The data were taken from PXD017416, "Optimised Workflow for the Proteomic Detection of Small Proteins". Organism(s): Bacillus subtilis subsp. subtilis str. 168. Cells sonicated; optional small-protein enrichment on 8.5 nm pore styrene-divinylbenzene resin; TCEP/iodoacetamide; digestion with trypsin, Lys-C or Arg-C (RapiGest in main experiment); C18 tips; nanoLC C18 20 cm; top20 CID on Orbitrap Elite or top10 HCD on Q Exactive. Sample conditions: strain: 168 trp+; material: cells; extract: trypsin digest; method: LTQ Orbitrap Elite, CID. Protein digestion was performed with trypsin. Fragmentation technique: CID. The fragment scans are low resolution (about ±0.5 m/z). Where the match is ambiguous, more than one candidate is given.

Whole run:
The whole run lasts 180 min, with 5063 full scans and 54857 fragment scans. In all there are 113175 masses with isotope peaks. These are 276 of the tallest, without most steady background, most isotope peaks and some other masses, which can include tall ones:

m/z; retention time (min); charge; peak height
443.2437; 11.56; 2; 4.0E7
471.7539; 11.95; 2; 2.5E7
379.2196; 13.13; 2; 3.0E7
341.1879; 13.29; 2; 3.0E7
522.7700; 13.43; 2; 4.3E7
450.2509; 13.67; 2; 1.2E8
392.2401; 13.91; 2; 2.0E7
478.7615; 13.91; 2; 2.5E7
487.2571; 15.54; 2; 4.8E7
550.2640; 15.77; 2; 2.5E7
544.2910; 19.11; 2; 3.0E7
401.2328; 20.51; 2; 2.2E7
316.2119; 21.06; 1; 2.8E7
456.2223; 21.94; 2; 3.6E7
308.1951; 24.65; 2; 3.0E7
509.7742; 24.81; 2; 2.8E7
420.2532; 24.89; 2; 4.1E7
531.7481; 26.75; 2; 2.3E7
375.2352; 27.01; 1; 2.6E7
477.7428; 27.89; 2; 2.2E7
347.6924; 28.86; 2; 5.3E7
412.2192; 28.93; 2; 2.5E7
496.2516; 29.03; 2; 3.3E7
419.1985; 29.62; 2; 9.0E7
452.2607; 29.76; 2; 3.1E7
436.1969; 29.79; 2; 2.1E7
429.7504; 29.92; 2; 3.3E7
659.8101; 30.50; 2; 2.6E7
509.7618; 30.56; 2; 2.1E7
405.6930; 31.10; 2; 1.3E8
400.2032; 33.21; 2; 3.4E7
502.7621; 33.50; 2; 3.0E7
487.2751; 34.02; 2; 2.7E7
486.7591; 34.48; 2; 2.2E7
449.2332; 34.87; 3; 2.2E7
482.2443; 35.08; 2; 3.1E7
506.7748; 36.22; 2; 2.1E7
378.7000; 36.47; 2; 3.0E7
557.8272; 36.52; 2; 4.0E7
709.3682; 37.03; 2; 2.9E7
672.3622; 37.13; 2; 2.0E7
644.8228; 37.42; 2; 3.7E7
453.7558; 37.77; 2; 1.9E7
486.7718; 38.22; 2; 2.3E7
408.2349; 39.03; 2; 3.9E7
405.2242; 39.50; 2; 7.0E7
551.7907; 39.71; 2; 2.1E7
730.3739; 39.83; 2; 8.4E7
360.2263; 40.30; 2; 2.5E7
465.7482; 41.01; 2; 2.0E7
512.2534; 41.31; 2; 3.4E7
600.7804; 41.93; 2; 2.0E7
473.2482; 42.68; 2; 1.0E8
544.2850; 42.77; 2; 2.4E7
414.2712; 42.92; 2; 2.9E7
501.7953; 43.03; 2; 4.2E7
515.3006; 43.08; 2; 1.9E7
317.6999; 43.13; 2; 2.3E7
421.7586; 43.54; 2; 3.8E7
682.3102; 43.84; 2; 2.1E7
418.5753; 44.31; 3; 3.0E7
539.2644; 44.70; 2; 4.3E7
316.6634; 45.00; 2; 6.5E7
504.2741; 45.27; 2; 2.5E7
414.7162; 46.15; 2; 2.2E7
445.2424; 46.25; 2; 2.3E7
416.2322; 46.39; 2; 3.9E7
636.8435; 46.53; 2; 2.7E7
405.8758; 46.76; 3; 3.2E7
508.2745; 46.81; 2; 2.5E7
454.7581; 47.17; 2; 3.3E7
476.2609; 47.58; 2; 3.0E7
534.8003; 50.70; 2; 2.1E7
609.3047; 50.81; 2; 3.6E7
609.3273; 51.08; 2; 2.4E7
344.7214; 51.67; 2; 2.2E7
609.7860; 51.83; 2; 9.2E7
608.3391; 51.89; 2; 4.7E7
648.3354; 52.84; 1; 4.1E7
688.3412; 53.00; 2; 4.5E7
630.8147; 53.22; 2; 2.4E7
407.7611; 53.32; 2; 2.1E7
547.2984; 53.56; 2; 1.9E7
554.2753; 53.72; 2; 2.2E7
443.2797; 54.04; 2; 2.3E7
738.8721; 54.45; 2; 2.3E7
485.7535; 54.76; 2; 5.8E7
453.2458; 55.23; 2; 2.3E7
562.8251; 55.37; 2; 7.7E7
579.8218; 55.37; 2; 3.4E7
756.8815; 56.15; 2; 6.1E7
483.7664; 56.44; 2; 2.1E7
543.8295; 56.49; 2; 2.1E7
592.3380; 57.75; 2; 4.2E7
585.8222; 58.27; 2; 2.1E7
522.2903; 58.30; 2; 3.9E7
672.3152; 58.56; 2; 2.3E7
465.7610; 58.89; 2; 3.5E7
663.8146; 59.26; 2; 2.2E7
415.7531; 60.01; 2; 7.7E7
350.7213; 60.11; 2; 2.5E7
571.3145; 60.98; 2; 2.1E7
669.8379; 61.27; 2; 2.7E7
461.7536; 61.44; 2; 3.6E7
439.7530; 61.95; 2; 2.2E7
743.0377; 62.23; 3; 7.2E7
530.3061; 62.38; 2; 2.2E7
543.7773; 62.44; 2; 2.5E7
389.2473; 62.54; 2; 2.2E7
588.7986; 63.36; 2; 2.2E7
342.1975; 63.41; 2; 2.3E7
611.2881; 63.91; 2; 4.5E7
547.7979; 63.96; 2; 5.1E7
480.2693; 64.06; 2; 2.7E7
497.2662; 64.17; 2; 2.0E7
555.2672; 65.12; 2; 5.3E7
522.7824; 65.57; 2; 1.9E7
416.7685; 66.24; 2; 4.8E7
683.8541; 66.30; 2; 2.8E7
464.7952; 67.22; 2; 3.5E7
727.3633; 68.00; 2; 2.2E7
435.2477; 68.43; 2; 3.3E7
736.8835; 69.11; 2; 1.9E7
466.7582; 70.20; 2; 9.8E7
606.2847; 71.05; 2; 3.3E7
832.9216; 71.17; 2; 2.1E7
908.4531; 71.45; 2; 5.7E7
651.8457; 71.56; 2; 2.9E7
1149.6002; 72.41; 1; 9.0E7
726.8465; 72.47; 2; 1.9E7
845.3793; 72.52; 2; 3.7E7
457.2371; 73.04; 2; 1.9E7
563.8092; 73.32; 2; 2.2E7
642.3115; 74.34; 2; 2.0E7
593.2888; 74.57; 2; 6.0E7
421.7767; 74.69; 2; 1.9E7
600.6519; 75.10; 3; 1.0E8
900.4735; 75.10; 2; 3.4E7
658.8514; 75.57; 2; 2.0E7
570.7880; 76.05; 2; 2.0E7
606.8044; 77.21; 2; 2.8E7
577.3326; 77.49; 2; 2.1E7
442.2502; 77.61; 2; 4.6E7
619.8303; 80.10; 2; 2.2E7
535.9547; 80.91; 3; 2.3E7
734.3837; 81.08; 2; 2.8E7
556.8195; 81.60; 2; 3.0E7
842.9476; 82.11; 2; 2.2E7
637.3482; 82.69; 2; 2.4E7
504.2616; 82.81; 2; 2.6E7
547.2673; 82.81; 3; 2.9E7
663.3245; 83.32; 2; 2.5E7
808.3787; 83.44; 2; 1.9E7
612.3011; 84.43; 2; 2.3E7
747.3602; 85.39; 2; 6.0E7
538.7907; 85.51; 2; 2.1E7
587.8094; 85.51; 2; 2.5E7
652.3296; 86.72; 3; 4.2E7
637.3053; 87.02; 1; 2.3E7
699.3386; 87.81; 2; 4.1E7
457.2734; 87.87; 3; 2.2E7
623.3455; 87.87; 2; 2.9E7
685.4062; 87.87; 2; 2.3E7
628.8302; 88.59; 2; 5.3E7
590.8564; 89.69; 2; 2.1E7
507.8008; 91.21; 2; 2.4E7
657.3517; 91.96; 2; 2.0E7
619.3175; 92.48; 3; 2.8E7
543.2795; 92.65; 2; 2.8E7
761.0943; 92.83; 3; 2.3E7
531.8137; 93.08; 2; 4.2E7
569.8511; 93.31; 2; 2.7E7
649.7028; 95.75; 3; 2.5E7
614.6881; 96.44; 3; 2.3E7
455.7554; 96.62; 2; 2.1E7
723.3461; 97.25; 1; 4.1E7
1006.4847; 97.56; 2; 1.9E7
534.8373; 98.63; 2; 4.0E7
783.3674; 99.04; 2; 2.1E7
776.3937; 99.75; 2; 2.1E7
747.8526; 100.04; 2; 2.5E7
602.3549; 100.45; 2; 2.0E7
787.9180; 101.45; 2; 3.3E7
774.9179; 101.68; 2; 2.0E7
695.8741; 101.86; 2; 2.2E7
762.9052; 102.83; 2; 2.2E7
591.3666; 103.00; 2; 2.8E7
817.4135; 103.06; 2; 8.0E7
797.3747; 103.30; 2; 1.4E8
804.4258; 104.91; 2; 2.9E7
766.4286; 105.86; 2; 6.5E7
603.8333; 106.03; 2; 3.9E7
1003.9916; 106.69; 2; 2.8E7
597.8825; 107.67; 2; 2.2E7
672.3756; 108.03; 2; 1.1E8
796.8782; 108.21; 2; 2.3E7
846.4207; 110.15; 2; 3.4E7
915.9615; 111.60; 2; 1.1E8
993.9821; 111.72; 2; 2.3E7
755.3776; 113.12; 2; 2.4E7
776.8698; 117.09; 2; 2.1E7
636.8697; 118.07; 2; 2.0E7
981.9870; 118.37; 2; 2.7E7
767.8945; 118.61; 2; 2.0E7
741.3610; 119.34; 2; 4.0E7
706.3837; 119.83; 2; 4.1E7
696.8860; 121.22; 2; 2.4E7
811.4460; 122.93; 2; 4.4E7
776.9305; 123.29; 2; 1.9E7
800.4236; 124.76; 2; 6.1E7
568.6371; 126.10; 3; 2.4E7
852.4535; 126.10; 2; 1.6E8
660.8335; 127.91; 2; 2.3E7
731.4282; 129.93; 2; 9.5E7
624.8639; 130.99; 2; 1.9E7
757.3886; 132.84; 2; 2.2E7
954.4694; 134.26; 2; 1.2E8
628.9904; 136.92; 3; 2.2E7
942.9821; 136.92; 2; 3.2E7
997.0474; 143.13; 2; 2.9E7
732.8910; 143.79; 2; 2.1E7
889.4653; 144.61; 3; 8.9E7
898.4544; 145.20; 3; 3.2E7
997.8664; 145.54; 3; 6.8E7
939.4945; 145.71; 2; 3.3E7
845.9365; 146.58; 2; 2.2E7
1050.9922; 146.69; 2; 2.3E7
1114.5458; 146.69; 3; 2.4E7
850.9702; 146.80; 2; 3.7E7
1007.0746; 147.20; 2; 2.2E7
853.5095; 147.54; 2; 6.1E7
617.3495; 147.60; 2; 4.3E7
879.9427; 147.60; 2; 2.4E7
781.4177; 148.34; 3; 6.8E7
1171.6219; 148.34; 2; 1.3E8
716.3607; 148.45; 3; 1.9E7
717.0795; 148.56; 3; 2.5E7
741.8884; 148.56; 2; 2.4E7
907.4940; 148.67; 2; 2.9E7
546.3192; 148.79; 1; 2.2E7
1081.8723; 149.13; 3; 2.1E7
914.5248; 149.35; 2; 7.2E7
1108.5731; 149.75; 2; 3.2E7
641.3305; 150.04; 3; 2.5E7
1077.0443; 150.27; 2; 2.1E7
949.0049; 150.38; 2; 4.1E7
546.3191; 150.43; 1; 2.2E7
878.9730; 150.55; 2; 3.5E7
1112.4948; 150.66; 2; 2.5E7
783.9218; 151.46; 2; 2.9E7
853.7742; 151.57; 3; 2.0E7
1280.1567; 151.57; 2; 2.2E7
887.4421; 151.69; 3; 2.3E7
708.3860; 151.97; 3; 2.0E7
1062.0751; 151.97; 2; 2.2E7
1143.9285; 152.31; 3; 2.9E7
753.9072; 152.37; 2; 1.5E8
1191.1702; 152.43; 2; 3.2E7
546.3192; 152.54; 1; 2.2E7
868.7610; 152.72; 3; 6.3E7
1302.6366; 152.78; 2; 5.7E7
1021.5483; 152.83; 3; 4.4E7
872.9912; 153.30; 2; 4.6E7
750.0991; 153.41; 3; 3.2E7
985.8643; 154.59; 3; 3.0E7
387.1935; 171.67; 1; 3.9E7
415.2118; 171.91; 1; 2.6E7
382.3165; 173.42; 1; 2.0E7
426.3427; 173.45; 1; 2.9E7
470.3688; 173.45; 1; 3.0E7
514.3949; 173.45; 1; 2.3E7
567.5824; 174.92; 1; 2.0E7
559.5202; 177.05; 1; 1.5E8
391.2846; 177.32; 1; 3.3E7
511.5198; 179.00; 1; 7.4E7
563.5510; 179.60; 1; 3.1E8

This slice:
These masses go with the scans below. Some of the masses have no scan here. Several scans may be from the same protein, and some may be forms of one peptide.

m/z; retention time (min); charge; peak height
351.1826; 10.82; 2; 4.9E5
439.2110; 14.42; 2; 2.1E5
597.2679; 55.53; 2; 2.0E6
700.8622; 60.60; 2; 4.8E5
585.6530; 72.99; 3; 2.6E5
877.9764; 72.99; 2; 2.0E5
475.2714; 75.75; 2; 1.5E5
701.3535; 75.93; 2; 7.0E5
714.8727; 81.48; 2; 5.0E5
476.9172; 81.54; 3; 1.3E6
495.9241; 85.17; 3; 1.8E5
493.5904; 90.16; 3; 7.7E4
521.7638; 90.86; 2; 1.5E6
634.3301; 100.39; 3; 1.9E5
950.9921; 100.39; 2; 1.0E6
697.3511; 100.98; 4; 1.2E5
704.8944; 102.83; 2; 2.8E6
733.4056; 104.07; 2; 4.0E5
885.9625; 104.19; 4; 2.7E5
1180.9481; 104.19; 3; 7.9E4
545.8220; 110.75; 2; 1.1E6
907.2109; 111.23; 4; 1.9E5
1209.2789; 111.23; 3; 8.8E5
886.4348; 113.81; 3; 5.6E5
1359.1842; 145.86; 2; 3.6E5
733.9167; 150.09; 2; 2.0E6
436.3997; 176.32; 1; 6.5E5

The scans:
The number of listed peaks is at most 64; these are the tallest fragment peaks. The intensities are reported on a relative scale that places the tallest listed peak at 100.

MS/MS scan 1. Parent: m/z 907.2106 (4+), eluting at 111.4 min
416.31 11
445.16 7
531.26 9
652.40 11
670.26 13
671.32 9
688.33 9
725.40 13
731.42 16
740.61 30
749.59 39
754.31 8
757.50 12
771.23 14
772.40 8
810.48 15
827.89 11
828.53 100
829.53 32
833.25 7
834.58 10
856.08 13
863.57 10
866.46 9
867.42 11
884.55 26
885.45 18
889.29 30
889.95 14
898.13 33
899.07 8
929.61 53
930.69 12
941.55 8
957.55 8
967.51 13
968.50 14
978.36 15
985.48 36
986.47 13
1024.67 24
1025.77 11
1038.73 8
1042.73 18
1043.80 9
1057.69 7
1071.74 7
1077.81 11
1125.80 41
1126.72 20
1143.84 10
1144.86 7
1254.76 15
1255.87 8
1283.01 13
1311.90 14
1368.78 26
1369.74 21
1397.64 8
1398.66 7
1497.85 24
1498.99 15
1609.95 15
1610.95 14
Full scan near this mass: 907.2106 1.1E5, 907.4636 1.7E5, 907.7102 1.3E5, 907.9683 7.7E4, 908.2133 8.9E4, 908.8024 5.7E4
Annotation: y8 834.58, y10^2 531.26, y13^2 688.33, y25^3 884.55, b20^2 1077.81, b21^2 1125.80, b24^2 1283.01, b8-H2O 828.53, b9-H2O 957.55, b8-H2O iso1 829.53
ID: LTNVYGPTETC(cam)VDASVHPVIPENAVQSAYVPIGK - tentative
From: Surfactin synthase subunit 1 (srfAA, P27206), if the peptide is right

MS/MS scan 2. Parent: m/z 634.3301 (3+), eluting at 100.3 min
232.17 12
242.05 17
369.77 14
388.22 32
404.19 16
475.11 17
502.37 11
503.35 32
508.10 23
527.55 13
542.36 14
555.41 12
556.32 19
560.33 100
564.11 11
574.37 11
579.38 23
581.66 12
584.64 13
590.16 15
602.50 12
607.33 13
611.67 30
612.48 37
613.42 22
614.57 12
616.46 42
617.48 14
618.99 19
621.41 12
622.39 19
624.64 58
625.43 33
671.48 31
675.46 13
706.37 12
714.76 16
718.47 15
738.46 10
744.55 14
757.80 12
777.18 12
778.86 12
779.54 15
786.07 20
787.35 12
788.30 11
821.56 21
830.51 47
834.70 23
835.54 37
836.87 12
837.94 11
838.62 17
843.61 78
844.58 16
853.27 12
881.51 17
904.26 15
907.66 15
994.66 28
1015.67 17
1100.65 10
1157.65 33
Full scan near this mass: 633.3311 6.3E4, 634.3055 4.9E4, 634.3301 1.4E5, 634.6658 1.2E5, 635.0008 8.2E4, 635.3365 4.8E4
Annotation: y2 232.17, y4 388.22, y5 503.35, y6 560.33, y8 744.55, y9 907.66, y17^2 830.51, b2 242.05, b6 624.64, b9 881.51, b10 994.66, b11 1157.65, b11^2 579.38, b13^2 671.48, b15^2 757.80, b16^2 786.07, b17^2 835.54, y6-H2O 542.36, b6-NH3 607.33, b16-H2O^2 777.18
ID: LQPEGVAGELYIAGDGVGR - firm
From: Surfactin synthase subunit 1 (srfAA, P27206)

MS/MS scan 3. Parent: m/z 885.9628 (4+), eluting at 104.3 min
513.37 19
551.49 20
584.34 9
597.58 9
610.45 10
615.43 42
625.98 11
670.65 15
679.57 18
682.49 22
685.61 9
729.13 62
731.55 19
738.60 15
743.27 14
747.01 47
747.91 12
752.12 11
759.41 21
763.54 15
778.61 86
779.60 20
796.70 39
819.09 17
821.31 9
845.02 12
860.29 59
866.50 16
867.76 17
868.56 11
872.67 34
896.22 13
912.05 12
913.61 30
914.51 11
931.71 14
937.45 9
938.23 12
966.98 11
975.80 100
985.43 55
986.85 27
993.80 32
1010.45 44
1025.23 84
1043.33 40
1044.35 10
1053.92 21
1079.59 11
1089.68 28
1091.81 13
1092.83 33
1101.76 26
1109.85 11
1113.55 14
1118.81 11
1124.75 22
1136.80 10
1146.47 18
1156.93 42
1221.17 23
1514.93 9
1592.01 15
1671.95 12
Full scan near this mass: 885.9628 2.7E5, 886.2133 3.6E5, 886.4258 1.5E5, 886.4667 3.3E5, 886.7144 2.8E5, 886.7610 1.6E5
Annotation: y5 513.37, y6 584.34, y7 731.55, y11 1101.76, y11^2 551.49, y12^2 615.43, y14^2 729.13, y15^2 778.61, y17^3 597.58, y18^2 975.80, y19^2 1025.23, y20^2 1089.68, y21^2 1146.47, y29^3 1053.92, b6 610.45, b10 1079.59, b11 1136.80, b12^2 625.98, b13^2 682.49, b14^2 747.01, b15 1592.01, b15^2 796.70, b17^2 912.05, b18^2 993.80, b19^2 1043.33, b20^2 1092.83, b21^2 1156.93, b28^2 1514.93, b28^3 1010.45, y13^2 or a7 679.57, y8 or y16^2 860.29
ID: AVVLARPDEQGNLEVC(cam)AYVVQKPGSEFAPAGLR - firm
From: Surfactin synthase subunit 1 (srfAA, P27206)

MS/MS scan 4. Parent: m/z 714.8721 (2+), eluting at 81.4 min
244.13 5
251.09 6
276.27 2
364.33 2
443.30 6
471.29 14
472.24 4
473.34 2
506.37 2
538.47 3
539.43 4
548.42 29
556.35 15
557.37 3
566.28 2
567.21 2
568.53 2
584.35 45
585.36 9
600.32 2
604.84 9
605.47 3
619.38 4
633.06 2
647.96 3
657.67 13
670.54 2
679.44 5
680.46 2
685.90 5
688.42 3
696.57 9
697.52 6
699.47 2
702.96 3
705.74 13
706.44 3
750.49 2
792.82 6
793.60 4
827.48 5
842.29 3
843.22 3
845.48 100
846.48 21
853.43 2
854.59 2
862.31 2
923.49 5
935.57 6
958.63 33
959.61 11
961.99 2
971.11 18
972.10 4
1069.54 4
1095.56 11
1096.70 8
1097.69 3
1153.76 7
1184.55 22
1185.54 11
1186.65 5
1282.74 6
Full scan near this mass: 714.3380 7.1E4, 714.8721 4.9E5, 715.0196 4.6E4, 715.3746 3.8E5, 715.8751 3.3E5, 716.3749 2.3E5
Annotation: y2 276.27, y4 506.37, y5 619.38, y7 845.48, y8 958.63, y9 1095.56, y9^2 548.42, y10^2 604.84, b4 471.29, b5 584.35, b8 923.49, b10 1153.76, b11 1282.74, y7-H2O 827.48, b5-H2O 566.28, a4 443.30, a5 556.35, precursor-H2O^2 705.74, b4 iso1 472.24, b5 iso1 585.36, y7 iso1 846.48, y8 iso1 959.61, y9 iso1 1096.70
ID: GYLHLPELTEEK - firm
From: Surfactin synthase subunit 1 (srfAA, P27206)

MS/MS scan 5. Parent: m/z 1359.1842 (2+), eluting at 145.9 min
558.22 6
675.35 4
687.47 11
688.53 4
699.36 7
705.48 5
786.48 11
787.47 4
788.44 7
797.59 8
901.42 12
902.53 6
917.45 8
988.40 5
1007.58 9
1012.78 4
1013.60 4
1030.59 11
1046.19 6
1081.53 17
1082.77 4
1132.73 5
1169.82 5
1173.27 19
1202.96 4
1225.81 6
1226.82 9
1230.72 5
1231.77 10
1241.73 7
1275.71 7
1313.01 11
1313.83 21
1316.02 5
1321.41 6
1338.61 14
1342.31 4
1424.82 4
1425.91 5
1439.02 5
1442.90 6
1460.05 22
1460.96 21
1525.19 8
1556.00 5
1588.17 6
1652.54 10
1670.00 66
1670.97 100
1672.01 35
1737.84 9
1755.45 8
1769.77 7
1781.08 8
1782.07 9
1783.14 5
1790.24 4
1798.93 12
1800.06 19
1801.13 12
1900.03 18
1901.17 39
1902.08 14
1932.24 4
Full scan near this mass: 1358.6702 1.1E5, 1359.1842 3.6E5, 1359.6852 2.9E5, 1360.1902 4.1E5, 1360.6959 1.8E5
Annotation: y7 797.59, y10 1081.53, y12 1225.81, y13 1313.01, y14 1460.05, y16 1670.00, y17 1798.93, y18 1900.03, b5 558.22, b6 705.48, y14-NH3 1442.90, y15-NH3 1556.00, y17-H2O 1781.08, b6-H2O 687.47, b8-H2O 901.42, b9-H2O 1030.59, a11 1230.72, b6-H2O iso1 688.53, b8-H2O iso1 902.53, y14 iso1 1460.96, y17-H2O iso1 1782.07
ID: EEDLAFLTEPIFSGSGLNDVSIHVK - good
From: Surfactin synthase subunit 1 (srfAA, P27206)

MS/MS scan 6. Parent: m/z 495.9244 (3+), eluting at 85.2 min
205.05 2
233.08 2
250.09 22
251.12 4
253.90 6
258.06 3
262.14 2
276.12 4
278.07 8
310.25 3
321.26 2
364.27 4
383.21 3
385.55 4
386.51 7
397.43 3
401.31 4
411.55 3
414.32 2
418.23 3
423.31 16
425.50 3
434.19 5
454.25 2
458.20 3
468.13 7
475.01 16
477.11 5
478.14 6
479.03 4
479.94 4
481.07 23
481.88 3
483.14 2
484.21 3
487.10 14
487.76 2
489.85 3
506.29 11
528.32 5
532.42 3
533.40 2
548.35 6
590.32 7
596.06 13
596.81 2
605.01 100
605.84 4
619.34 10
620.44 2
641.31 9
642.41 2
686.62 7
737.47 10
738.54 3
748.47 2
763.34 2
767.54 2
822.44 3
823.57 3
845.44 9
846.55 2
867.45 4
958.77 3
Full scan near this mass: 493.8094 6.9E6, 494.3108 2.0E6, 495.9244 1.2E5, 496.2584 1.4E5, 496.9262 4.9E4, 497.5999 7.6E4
Against scan 4, this peptide measures about 57.02 Da heavier. Shared peaks include that scan's y2, y4, y5, y7, y9^2 and y10^2. Moved by the same mass: that scan's b4 to 528.32, b5 to 641.31.
Annotation: y2 276.12, y4 506.29, y5 619.34, y6 748.47, y7 845.44, y7^2 423.31, y9^2 548.35, y10^2 605.01, b2 278.07, b4 528.32, b5 641.31, b7 867.45, b7^2 434.19, y10-H2O^2 596.06, a2 250.09, y5 iso1 620.44, b5 iso1 642.41, y7 iso1 846.55
ID: (cam)-GYLHLPELTEEK - good
From: Surfactin synthase subunit 1 (srfAA, P27206)

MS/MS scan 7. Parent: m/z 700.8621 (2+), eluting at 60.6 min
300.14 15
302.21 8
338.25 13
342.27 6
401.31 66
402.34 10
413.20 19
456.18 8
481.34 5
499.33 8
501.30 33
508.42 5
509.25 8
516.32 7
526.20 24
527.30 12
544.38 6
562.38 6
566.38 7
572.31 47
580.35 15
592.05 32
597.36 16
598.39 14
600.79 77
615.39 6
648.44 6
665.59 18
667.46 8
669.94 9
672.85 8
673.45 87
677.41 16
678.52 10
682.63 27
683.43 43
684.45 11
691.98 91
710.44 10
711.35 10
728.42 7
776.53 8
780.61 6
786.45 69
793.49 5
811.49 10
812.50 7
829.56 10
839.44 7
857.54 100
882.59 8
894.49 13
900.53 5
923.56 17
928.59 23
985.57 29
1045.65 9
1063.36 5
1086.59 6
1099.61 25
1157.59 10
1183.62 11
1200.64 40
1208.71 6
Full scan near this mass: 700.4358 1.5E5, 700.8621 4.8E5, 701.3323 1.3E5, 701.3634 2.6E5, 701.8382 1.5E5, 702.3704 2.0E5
Annotation: y2 338.25, y3 501.30, y4 572.31, y5 673.45, y6 786.45, y7 857.54, y8 928.59, y9 985.57, y10 1099.61, y11 1200.64, y11^2 600.79, b3 302.21, b6 544.38, b7 615.39, b8 728.42, b9 829.56, b10 900.53, y7-H2O 839.44, y11-NH3 1183.62, y11-H2O^2 592.05, b5-NH3 456.18, b7-H2O 597.36, b8-H2O 710.44, b9-H2O 811.49, b10-H2O 882.59, b11-H2O 1045.65, b12-H2O 1208.71, a6 516.32, precursor-H2O^2 691.98
ID: TVTNGAALTAYYR - firm
From: Surfactin synthase subunit 1 (srfAA, P27206)

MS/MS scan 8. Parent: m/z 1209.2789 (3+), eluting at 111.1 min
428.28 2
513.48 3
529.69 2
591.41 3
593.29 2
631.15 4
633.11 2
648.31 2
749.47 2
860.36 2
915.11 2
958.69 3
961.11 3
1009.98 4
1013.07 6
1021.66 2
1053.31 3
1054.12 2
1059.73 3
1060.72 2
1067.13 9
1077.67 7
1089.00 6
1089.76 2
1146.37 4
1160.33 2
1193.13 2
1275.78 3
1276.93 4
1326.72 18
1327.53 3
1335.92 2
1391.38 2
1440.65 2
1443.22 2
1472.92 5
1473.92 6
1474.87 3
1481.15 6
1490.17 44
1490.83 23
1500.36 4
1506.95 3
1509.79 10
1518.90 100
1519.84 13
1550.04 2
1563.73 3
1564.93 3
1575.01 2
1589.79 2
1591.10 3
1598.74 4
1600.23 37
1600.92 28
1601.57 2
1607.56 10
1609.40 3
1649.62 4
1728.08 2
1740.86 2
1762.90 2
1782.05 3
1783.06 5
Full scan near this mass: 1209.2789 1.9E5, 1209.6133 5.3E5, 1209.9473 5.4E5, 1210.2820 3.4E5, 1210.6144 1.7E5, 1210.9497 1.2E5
Annotation: y5 513.48, y14 1472.92, y17 1782.05, y20^2 1053.31, y22^2 1146.37, y24^2 1275.78, y28^2 1490.17, y30^2 1600.23, y30^3 1067.13, y31^2 1649.62, b4 428.28, b5 591.41, b6 648.31, b20^2 1077.67
ID: LTNVYGPTETC(cam)VDASVHPVIPENAVQSAYVPIGK - good
From: Surfactin synthase subunit 1 (srfAA, P27206)

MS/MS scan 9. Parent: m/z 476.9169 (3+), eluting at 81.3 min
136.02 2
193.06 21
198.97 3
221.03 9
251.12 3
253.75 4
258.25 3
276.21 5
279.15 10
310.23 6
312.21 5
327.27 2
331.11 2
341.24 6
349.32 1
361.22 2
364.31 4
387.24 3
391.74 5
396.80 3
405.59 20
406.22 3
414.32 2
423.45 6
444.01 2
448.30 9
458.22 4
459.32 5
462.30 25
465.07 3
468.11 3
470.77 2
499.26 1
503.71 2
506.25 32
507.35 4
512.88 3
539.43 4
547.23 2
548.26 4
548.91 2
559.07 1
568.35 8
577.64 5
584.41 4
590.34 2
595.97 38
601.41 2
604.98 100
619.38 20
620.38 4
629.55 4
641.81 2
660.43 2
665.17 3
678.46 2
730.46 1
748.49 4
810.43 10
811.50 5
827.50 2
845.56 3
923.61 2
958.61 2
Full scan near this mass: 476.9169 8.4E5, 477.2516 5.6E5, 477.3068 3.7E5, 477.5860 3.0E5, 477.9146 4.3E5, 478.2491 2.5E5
Same neutral mass as scan 4, at another charge and at about the same time. The peaks in common include scan 4's b8, y2, y4, y5, y7, y8, y9^2 and y10^2.
Annotation: y2 276.21, y4 506.25, y4^2 253.75, y5 619.38, y5^2 310.23, y6 748.49, y7 845.56, y7^2 423.45, y8 958.61, y9^2 548.26, y10^2 604.98, b2 221.03, b5 584.41, b6^2 341.24, b7 810.43, b7^2 405.59, b8 923.61, b8^2 462.30, b9^2 512.88, b11^2 641.81, y2-H2O 258.25, y3-H2O 387.24, y5-H2O 601.41, y10-H2O^2 595.97, a2 193.06, y4 iso1 507.35, y5 iso1 620.38, b7 iso1 811.50
ID: GYLHLPELTEEK - firm
From: Surfactin synthase subunit 1 (srfAA, P27206)

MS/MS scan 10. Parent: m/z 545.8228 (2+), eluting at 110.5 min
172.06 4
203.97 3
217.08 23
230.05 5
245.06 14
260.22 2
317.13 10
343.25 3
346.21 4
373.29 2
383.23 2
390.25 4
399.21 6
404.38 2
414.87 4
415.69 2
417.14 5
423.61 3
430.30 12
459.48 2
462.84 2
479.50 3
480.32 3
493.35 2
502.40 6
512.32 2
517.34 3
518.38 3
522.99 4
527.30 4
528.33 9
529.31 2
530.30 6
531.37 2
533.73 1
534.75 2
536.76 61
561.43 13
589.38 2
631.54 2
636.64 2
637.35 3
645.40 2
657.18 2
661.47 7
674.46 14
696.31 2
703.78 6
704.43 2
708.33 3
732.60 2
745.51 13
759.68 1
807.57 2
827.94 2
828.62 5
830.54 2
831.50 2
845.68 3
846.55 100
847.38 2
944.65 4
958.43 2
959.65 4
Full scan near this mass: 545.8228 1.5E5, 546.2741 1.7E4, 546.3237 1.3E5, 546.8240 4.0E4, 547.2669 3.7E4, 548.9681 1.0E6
Annotation: y2 260.22, y3 373.29, y4 430.30, y5 561.43, y6 674.46, y7 745.51, y8 846.55, y9 959.65, y9^2 480.32, b2 245.06, b3 346.21, b4 417.14, b5 530.30, b6 661.47, b8 831.50, b9 944.65, y8-H2O 828.62, b4-H2O 399.21, a2 217.08, precursor-H2O^2 536.76, b5 iso1 531.37, y8 iso1 847.38
ID: MITAIMGILK - firm
From: Surfactin synthase subunit 1 (srfAA, P27206)

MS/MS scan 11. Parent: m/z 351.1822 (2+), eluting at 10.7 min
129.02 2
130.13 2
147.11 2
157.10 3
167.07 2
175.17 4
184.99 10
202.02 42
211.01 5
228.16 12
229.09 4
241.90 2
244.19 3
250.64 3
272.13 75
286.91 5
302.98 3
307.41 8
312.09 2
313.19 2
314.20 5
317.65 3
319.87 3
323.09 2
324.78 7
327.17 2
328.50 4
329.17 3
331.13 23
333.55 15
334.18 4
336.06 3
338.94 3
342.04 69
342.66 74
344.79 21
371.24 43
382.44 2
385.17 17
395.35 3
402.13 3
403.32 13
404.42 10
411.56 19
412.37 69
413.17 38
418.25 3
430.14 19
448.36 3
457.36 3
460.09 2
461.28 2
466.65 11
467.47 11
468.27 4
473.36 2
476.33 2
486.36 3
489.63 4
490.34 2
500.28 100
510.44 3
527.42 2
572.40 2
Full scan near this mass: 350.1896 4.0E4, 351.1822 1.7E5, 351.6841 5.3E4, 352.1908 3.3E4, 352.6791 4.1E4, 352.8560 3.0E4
Annotation: -
ID: unassigned

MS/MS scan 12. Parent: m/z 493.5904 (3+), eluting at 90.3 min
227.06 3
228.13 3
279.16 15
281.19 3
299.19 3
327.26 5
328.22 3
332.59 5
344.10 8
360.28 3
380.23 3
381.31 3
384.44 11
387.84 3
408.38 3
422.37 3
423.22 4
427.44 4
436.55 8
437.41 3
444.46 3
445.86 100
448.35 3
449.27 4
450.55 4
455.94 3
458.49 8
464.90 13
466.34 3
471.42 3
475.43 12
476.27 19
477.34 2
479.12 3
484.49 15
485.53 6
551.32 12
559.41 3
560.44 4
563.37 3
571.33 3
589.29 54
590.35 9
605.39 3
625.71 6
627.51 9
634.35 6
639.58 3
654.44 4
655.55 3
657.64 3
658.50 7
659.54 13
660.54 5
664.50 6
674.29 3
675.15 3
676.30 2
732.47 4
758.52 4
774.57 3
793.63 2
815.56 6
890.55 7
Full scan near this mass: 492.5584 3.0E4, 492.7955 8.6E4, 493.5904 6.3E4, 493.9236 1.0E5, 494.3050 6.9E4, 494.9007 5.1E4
Annotation: y4 551.32, y5 664.50, y7 890.55, y7^2 445.86, b4 476.27, b5 589.29, b8^2 464.90, b5-H2O 571.33, b4 iso1 477.34, b5 iso1 590.35
ID: KDMTIPELFQEK - firm
From: Surfactin synthase subunit 1 (srfAA, P27206)

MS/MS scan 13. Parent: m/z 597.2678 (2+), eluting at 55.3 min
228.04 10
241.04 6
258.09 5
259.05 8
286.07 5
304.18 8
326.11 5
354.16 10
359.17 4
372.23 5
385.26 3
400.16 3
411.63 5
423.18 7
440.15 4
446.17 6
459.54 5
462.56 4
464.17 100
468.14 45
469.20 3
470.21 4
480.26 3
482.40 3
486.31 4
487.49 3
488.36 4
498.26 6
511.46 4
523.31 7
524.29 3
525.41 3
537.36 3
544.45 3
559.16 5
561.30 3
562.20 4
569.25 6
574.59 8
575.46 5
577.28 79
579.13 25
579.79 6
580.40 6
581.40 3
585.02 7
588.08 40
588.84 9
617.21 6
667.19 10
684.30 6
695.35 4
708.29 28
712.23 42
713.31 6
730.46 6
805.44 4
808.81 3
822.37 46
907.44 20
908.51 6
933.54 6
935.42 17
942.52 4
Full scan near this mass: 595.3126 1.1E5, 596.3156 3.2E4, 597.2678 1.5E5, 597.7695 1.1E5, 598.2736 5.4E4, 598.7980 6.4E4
Annotation: y2 304.18, y3 464.17, y4 577.28, y5 708.29, y6 822.37, y7 935.42, b2 259.05, b3 372.23, b4 486.31, b5 617.21, b6 730.46, y3-H2O 446.17, y4-H2O 559.16, b2-H2O 241.04, b3-H2O 354.16, b6-H2O 712.23, y7^2 or b4-H2O 468.14, precursor-H2O^2 588.08
ID: EEINMIC(cam)ER - firm
From: Surfactin synthase subunit 1 (srfAA, P27206)

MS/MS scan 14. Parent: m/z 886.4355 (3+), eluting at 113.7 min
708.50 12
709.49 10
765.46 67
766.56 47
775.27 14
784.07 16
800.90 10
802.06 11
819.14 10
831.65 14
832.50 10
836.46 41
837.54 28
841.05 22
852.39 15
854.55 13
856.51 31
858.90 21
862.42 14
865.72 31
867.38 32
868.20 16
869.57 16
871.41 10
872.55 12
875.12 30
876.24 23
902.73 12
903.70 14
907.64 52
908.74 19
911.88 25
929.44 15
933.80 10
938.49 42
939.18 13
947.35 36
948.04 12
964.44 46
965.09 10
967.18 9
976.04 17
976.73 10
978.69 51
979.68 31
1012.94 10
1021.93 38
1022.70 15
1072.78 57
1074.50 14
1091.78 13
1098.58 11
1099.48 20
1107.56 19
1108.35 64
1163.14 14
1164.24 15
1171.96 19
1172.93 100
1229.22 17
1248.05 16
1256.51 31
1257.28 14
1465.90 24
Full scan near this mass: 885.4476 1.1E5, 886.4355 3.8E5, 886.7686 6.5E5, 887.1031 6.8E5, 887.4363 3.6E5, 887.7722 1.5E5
Annotation: y6 708.50, y7 765.46, y8 836.46, y9 907.64, y10 978.69, y11 1091.78, y15^2 800.90, y19^2 964.44, y20^2 1021.93, y22^2 1107.56, b15^2 784.07, b18^2 911.88, b19^2 947.35, b25^2 1256.51, b9-H2O 871.41, b9-NH3 872.55, b18-H2O^2 902.73, y8 iso1 837.54, y9 iso1 908.74, y10 iso1 979.68
ID: NSIEATDGTPAHLQMLAAAGDFEGLK - good
From: Surfactin synthase subunit 1 (srfAA, P27206)

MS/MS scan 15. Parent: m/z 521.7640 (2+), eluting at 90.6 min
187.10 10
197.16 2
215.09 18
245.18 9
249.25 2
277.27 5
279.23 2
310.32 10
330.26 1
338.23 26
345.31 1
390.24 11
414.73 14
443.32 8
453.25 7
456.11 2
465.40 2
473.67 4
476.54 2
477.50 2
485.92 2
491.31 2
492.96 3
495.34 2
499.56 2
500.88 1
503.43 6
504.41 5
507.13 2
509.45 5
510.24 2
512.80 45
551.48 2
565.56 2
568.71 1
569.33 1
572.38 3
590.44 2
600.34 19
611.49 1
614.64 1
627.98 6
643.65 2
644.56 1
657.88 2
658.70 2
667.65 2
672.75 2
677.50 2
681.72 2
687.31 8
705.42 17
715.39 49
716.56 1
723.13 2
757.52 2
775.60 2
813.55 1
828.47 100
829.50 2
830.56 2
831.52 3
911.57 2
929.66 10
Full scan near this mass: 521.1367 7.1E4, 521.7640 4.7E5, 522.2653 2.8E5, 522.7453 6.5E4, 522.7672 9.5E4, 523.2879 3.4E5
Annotation: y2 338.23, y3 453.25, y4 600.34, y5 715.39, y6 828.47, y6^2 414.73, y7 929.66, b2 215.09, b4 443.32, b5 590.44, b6 705.42, b3-H2O 310.32, b5-H2O 572.38, b6-H2O 687.31, a2 187.10, precursor-H2O^2 512.80, y5 iso1 716.56, y6 iso1 829.50
ID: LTIDFDYR - firm
From: Surfactin synthase subunit 1 (srfAA, P27206)

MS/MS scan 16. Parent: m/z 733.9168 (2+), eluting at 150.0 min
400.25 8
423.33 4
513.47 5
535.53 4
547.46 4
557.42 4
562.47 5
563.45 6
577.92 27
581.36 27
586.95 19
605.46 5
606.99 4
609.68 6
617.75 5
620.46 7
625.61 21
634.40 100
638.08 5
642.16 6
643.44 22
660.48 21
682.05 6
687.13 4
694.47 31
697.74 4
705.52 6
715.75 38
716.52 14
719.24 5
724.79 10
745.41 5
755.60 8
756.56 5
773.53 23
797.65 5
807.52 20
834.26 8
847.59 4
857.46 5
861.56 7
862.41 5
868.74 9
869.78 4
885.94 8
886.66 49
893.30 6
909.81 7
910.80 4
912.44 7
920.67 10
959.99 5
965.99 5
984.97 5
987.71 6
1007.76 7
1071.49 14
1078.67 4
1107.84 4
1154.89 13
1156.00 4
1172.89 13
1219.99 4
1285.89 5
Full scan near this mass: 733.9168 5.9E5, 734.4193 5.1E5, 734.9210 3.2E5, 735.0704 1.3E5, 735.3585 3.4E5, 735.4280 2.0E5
Annotation: y5 581.36, y6 694.47, y7 807.52, y8 920.67, y9 1007.76, y10 1078.67, b5 547.46, b6 660.48, b7 773.53, b8 886.66, b11 1172.89, b12 1285.89, y5-H2O 563.45, b6-NH3 643.44, b7-H2O 755.60, b8-H2O 868.74, b11-H2O 1154.89, precursor-H2O^2 724.79, b8-H2O iso1 869.78, b11-H2O iso1 1156.00
ID: QIFASLLLGQTLY - firm
From: Surfactin synthase subunit 1 (srfAA, P27206)

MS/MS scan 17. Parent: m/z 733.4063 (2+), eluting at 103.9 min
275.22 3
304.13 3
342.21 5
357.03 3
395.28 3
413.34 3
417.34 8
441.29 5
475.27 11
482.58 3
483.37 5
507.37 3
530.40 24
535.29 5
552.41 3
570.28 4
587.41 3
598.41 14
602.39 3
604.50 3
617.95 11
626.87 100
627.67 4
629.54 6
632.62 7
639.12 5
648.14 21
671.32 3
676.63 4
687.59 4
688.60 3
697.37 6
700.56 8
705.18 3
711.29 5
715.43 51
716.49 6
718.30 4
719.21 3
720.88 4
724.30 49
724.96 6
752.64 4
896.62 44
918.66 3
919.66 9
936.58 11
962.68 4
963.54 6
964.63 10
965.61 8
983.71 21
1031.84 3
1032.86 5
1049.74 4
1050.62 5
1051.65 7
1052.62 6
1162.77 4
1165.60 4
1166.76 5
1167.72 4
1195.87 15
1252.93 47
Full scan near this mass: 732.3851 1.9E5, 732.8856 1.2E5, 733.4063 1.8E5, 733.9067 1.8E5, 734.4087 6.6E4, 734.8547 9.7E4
Annotation: y2 304.13, y3 417.34, y4 530.40, y5 629.54, y6 700.56, y8 896.62, y9 983.71, y11 1195.87, y11^2 598.41, y12 1252.93, y12^2 626.87, y13^2 676.63, b5 483.37, b6 570.28, b10 936.58, b11 1049.74, b12 1162.77, y12-H2O^2 617.95, b6-H2O 552.41, b10-H2O 918.66, precursor-H2O^2 724.30
ID: (cam)-GVGPDSPVAVLIER - tentative
From: Surfactin synthase subunit 1 (srfAA, P27206), if the peptide is right

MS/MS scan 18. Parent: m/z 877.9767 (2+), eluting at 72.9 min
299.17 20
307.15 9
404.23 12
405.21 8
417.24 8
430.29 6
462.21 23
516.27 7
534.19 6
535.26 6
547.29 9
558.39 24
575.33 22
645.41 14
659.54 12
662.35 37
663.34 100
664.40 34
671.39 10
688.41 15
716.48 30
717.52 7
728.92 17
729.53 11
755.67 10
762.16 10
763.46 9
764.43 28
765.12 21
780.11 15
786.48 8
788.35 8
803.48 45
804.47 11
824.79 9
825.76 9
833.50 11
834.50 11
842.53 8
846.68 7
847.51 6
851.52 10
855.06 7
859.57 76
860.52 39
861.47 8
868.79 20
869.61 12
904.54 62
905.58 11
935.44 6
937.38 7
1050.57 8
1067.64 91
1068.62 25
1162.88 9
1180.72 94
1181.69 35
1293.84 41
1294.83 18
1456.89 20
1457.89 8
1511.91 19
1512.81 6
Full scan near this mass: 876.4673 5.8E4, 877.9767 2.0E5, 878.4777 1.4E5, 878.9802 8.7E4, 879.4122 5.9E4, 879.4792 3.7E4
Annotation: y6 659.54, y7 716.48, y8 803.48, y9 904.54, y10 1067.64, y10^2 534.19, y11 1180.72, y12 1293.84, y13 1456.89, y13^2 728.92, y14^2 764.43, b3 299.17, b4 462.21, b5 575.33, b6 688.41, b7 851.52, b14 1511.91, y8-NH3 786.48, y10-NH3 1050.57, b6-NH3 671.39, b7-H2O 833.50, b8-NH3 935.44, a5 547.29, y5 or b5-NH3 558.39, y7 iso1 717.52, y8 iso1 804.47, y9 iso1 905.58, y10 iso1 1068.62, y11 iso1 1181.69, y12 iso1 1294.83, y13 iso1 1457.89, b14 iso1 1512.81
ID: NLAYIIYTSGTTGRPK - firm
From: Surfactin synthase subunit 1 (srfAA, P27206)

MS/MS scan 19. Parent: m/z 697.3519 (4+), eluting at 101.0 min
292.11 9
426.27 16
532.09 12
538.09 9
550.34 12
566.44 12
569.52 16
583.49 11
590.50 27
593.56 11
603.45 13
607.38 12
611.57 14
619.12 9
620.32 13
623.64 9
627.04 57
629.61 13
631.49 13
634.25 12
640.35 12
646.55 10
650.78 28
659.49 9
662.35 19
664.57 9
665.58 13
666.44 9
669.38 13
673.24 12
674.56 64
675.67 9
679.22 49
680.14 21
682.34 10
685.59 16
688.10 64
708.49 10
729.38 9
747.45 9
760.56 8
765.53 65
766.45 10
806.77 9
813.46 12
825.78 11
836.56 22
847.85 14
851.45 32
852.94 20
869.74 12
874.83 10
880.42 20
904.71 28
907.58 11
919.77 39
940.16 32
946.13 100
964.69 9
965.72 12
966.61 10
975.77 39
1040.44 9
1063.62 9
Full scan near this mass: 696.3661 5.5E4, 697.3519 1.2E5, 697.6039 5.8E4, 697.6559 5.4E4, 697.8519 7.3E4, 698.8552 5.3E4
Annotation: y6 708.49, y7 765.53, y9 907.58, b16^2 847.85, b17^2 904.71, b18^2 940.16, b18^3 627.04, b19^2 975.77, b20^3 674.56, b4-NH3 426.27, b12^2 or y5 593.56, y8 or y16^2 836.56, y7 iso1 766.45
ID: KNSIEATDGTPAHLQMLAAAGDFEGLK as its M+1 isotope - good
From: Surfactin synthase subunit 1 (srfAA, P27206)

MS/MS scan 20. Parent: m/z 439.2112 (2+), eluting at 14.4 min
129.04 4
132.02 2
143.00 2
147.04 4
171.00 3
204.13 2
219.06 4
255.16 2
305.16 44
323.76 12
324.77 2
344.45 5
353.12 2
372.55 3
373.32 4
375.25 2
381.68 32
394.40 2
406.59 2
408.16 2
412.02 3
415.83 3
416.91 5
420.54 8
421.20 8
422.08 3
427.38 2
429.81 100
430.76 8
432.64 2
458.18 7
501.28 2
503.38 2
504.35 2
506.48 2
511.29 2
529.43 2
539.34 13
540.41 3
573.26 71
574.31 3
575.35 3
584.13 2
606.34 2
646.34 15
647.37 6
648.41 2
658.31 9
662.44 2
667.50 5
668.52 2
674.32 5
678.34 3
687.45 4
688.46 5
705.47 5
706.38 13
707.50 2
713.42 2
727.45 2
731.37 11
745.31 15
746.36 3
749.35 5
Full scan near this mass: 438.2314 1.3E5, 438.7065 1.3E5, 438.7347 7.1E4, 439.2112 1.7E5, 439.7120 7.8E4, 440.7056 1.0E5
Annotation: y1 147.04, y3 305.16, y5 606.34, y6^2 381.68, b3 458.18, b4 573.26, b5 674.32, b6 731.37, y1-H2O 129.04, y6-NH3 745.31, a5 646.34, precursor-H2O^2 429.81, b4 iso1 574.31, y6-NH3 iso1 746.36
ID: DRWDTGK - firm
From: Surfactin synthase subunit 1 (srfAA, P27206)

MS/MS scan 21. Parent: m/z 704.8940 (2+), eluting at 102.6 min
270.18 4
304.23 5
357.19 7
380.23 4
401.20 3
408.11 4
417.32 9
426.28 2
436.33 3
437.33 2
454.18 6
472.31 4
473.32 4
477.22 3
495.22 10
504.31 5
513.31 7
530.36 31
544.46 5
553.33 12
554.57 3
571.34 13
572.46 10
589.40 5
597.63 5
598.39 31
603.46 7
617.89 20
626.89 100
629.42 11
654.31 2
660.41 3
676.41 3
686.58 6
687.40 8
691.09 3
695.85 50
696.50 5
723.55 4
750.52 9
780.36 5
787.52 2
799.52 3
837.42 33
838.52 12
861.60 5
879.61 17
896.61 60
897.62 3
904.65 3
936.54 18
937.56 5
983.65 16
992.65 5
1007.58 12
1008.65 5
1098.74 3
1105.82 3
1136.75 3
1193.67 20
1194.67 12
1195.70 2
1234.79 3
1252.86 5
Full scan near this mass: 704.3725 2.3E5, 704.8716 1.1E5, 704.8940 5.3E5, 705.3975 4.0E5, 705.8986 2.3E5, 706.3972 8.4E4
Annotation: y2 304.23, y3 417.32, y4 530.36, y5 629.42, y7 799.52, y8 896.61, y9 983.65, y10 1098.74, y11^2 598.39, y12 1252.86, y12^2 626.89, y13^2 676.41, b5 426.28, b9 780.36, b11 992.65, b12 1105.82, y12-H2O^2 617.89, b6-H2O 495.22, b10-H2O 861.60, y8-NH3 or b10 879.61, precursor-H2O^2 695.85, y8 iso1 897.62
ID: GVGPDSPVAVLIER - firm
From: Surfactin synthase subunit 1 (srfAA, P27206)

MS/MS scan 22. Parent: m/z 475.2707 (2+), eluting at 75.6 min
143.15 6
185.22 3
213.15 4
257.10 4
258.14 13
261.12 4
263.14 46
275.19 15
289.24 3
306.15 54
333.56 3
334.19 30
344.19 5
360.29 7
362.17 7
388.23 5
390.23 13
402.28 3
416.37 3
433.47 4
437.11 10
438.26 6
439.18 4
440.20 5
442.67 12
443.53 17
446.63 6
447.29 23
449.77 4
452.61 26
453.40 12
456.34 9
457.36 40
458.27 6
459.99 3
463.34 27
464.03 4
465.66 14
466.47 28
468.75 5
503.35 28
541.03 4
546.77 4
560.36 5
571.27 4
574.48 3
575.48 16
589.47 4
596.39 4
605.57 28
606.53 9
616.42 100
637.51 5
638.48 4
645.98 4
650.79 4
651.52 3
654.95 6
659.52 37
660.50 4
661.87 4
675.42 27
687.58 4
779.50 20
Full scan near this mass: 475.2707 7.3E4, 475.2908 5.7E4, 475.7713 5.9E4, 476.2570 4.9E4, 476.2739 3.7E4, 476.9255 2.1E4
Annotation: y2 275.19, y3 390.23, y4 503.35, y5 616.42, y6 779.50, b2 334.19, b3 447.29, b4 560.36, b5 675.42, y2-NH3 258.14, a1 143.15, a2 306.15, precursor-H2O^2 466.47
ID: (cam)-LYILDQK - good
From: Surfactin synthase subunit 1 (srfAA, P27206)

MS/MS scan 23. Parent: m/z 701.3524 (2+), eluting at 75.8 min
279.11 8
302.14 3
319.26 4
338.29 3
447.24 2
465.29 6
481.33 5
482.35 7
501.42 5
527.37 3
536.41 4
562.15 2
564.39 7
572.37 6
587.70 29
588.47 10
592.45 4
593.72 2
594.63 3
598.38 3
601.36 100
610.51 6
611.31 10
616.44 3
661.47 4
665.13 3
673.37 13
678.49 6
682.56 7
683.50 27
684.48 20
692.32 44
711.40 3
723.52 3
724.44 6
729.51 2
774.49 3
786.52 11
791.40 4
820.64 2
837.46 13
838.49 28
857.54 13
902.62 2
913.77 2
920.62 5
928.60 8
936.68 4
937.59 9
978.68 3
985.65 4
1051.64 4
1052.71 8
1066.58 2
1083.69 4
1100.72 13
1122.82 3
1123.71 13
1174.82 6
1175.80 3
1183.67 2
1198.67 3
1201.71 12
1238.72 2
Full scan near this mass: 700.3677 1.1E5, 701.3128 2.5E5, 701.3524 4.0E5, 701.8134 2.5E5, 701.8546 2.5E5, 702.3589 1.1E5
Compared with scan 7, this peptide measures about 0.98 Da heavier. Recurring here: that scan's y2, y3, y4, y5, y6, y7, y8 and y9.
Annotation: y2 338.29, y3 501.42, y4 572.37, y5 673.37, y6 786.52, y7 857.54, y8 928.60, y9 985.65, y10 1100.72, y11 1201.71, y11^2 601.36, b7 616.44, b8 729.51, y10-NH3 1083.69, y11-H2O 1183.67, b6-H2O 527.37, b7-H2O 598.38, b8-H2O 711.40, precursor-H2O^2 692.32
ID: TVTN(deam)GAALTAYYR - firm
From: Surfactin synthase subunit 1 (srfAA, P27206)

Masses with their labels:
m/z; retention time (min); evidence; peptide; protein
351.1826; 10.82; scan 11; unlabelled; -
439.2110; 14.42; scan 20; DRWDTGK; srfAA
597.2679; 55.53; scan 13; EEINMIC(cam)ER; srfAA
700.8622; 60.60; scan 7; TVTNGAALTAYYR; srfAA
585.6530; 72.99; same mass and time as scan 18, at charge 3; NLAYIIYTSGTTGRPK; srfAA
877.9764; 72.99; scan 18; NLAYIIYTSGTTGRPK; srfAA
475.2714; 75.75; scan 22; (cam)-LYILDQK; srfAA
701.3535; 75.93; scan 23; TVTN(deam)GAALTAYYR; srfAA
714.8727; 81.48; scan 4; GYLHLPELTEEK; srfAA
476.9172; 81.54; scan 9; GYLHLPELTEEK; srfAA
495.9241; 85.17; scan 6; (cam)-GYLHLPELTEEK; srfAA
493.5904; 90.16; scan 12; KDMTIPELFQEK; srfAA
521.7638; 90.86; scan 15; LTIDFDYR; srfAA
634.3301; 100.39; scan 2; LQPEGVAGELYIAGDGVGR; srfAA
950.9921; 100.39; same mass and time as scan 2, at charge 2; LQPEGVAGELYIAGDGVGR; srfAA
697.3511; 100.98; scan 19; KNSIEATDGTPAHLQMLAAAGDFEGLK as its M+1 isotope; srfAA
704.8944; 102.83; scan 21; GVGPDSPVAVLIER; srfAA
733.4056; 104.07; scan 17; (cam)-GVGPDSPVAVLIER (uncertain); srfAA, if the peptide is right
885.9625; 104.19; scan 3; AVVLARPDEQGNLEVC(cam)AYVVQKPGSEFAPAGLR; srfAA
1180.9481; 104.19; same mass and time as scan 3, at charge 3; AVVLARPDEQGNLEVC(cam)AYVVQKPGSEFAPAGLR; srfAA
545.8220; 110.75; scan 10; MITAIMGILK; srfAA
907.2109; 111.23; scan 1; LTNVYGPTETC(cam)VDASVHPVIPENAVQSAYVPIGK (uncertain); srfAA, if the peptide is right
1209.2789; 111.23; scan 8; LTNVYGPTETC(cam)VDASVHPVIPENAVQSAYVPIGK; srfAA
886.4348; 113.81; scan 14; NSIEATDGTPAHLQMLAAAGDFEGLK; srfAA
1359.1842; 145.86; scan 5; EEDLAFLTEPIFSGSGLNDVSIHVK; srfAA
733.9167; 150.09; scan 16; QIFASLLLGQTLY; srfAA
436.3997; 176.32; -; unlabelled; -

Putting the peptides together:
- Scans 2, 3, 4, 5, 6, 7, 8, 9, 10, 12, 13, 14, 15, 16, 18, 19, 20, 21, 22 and 23: 17 peptides of Surfactin synthase subunit 1 (srfAA, P27206). These scans cover residues 362-401, 408-416, 459-470, 507-520, 524-533, 600-615, 659-671, 677-716, 748-781, 788-794, 797-827 and 889-921 of its 3587 residues. Scans 1 and 17 may belong here too.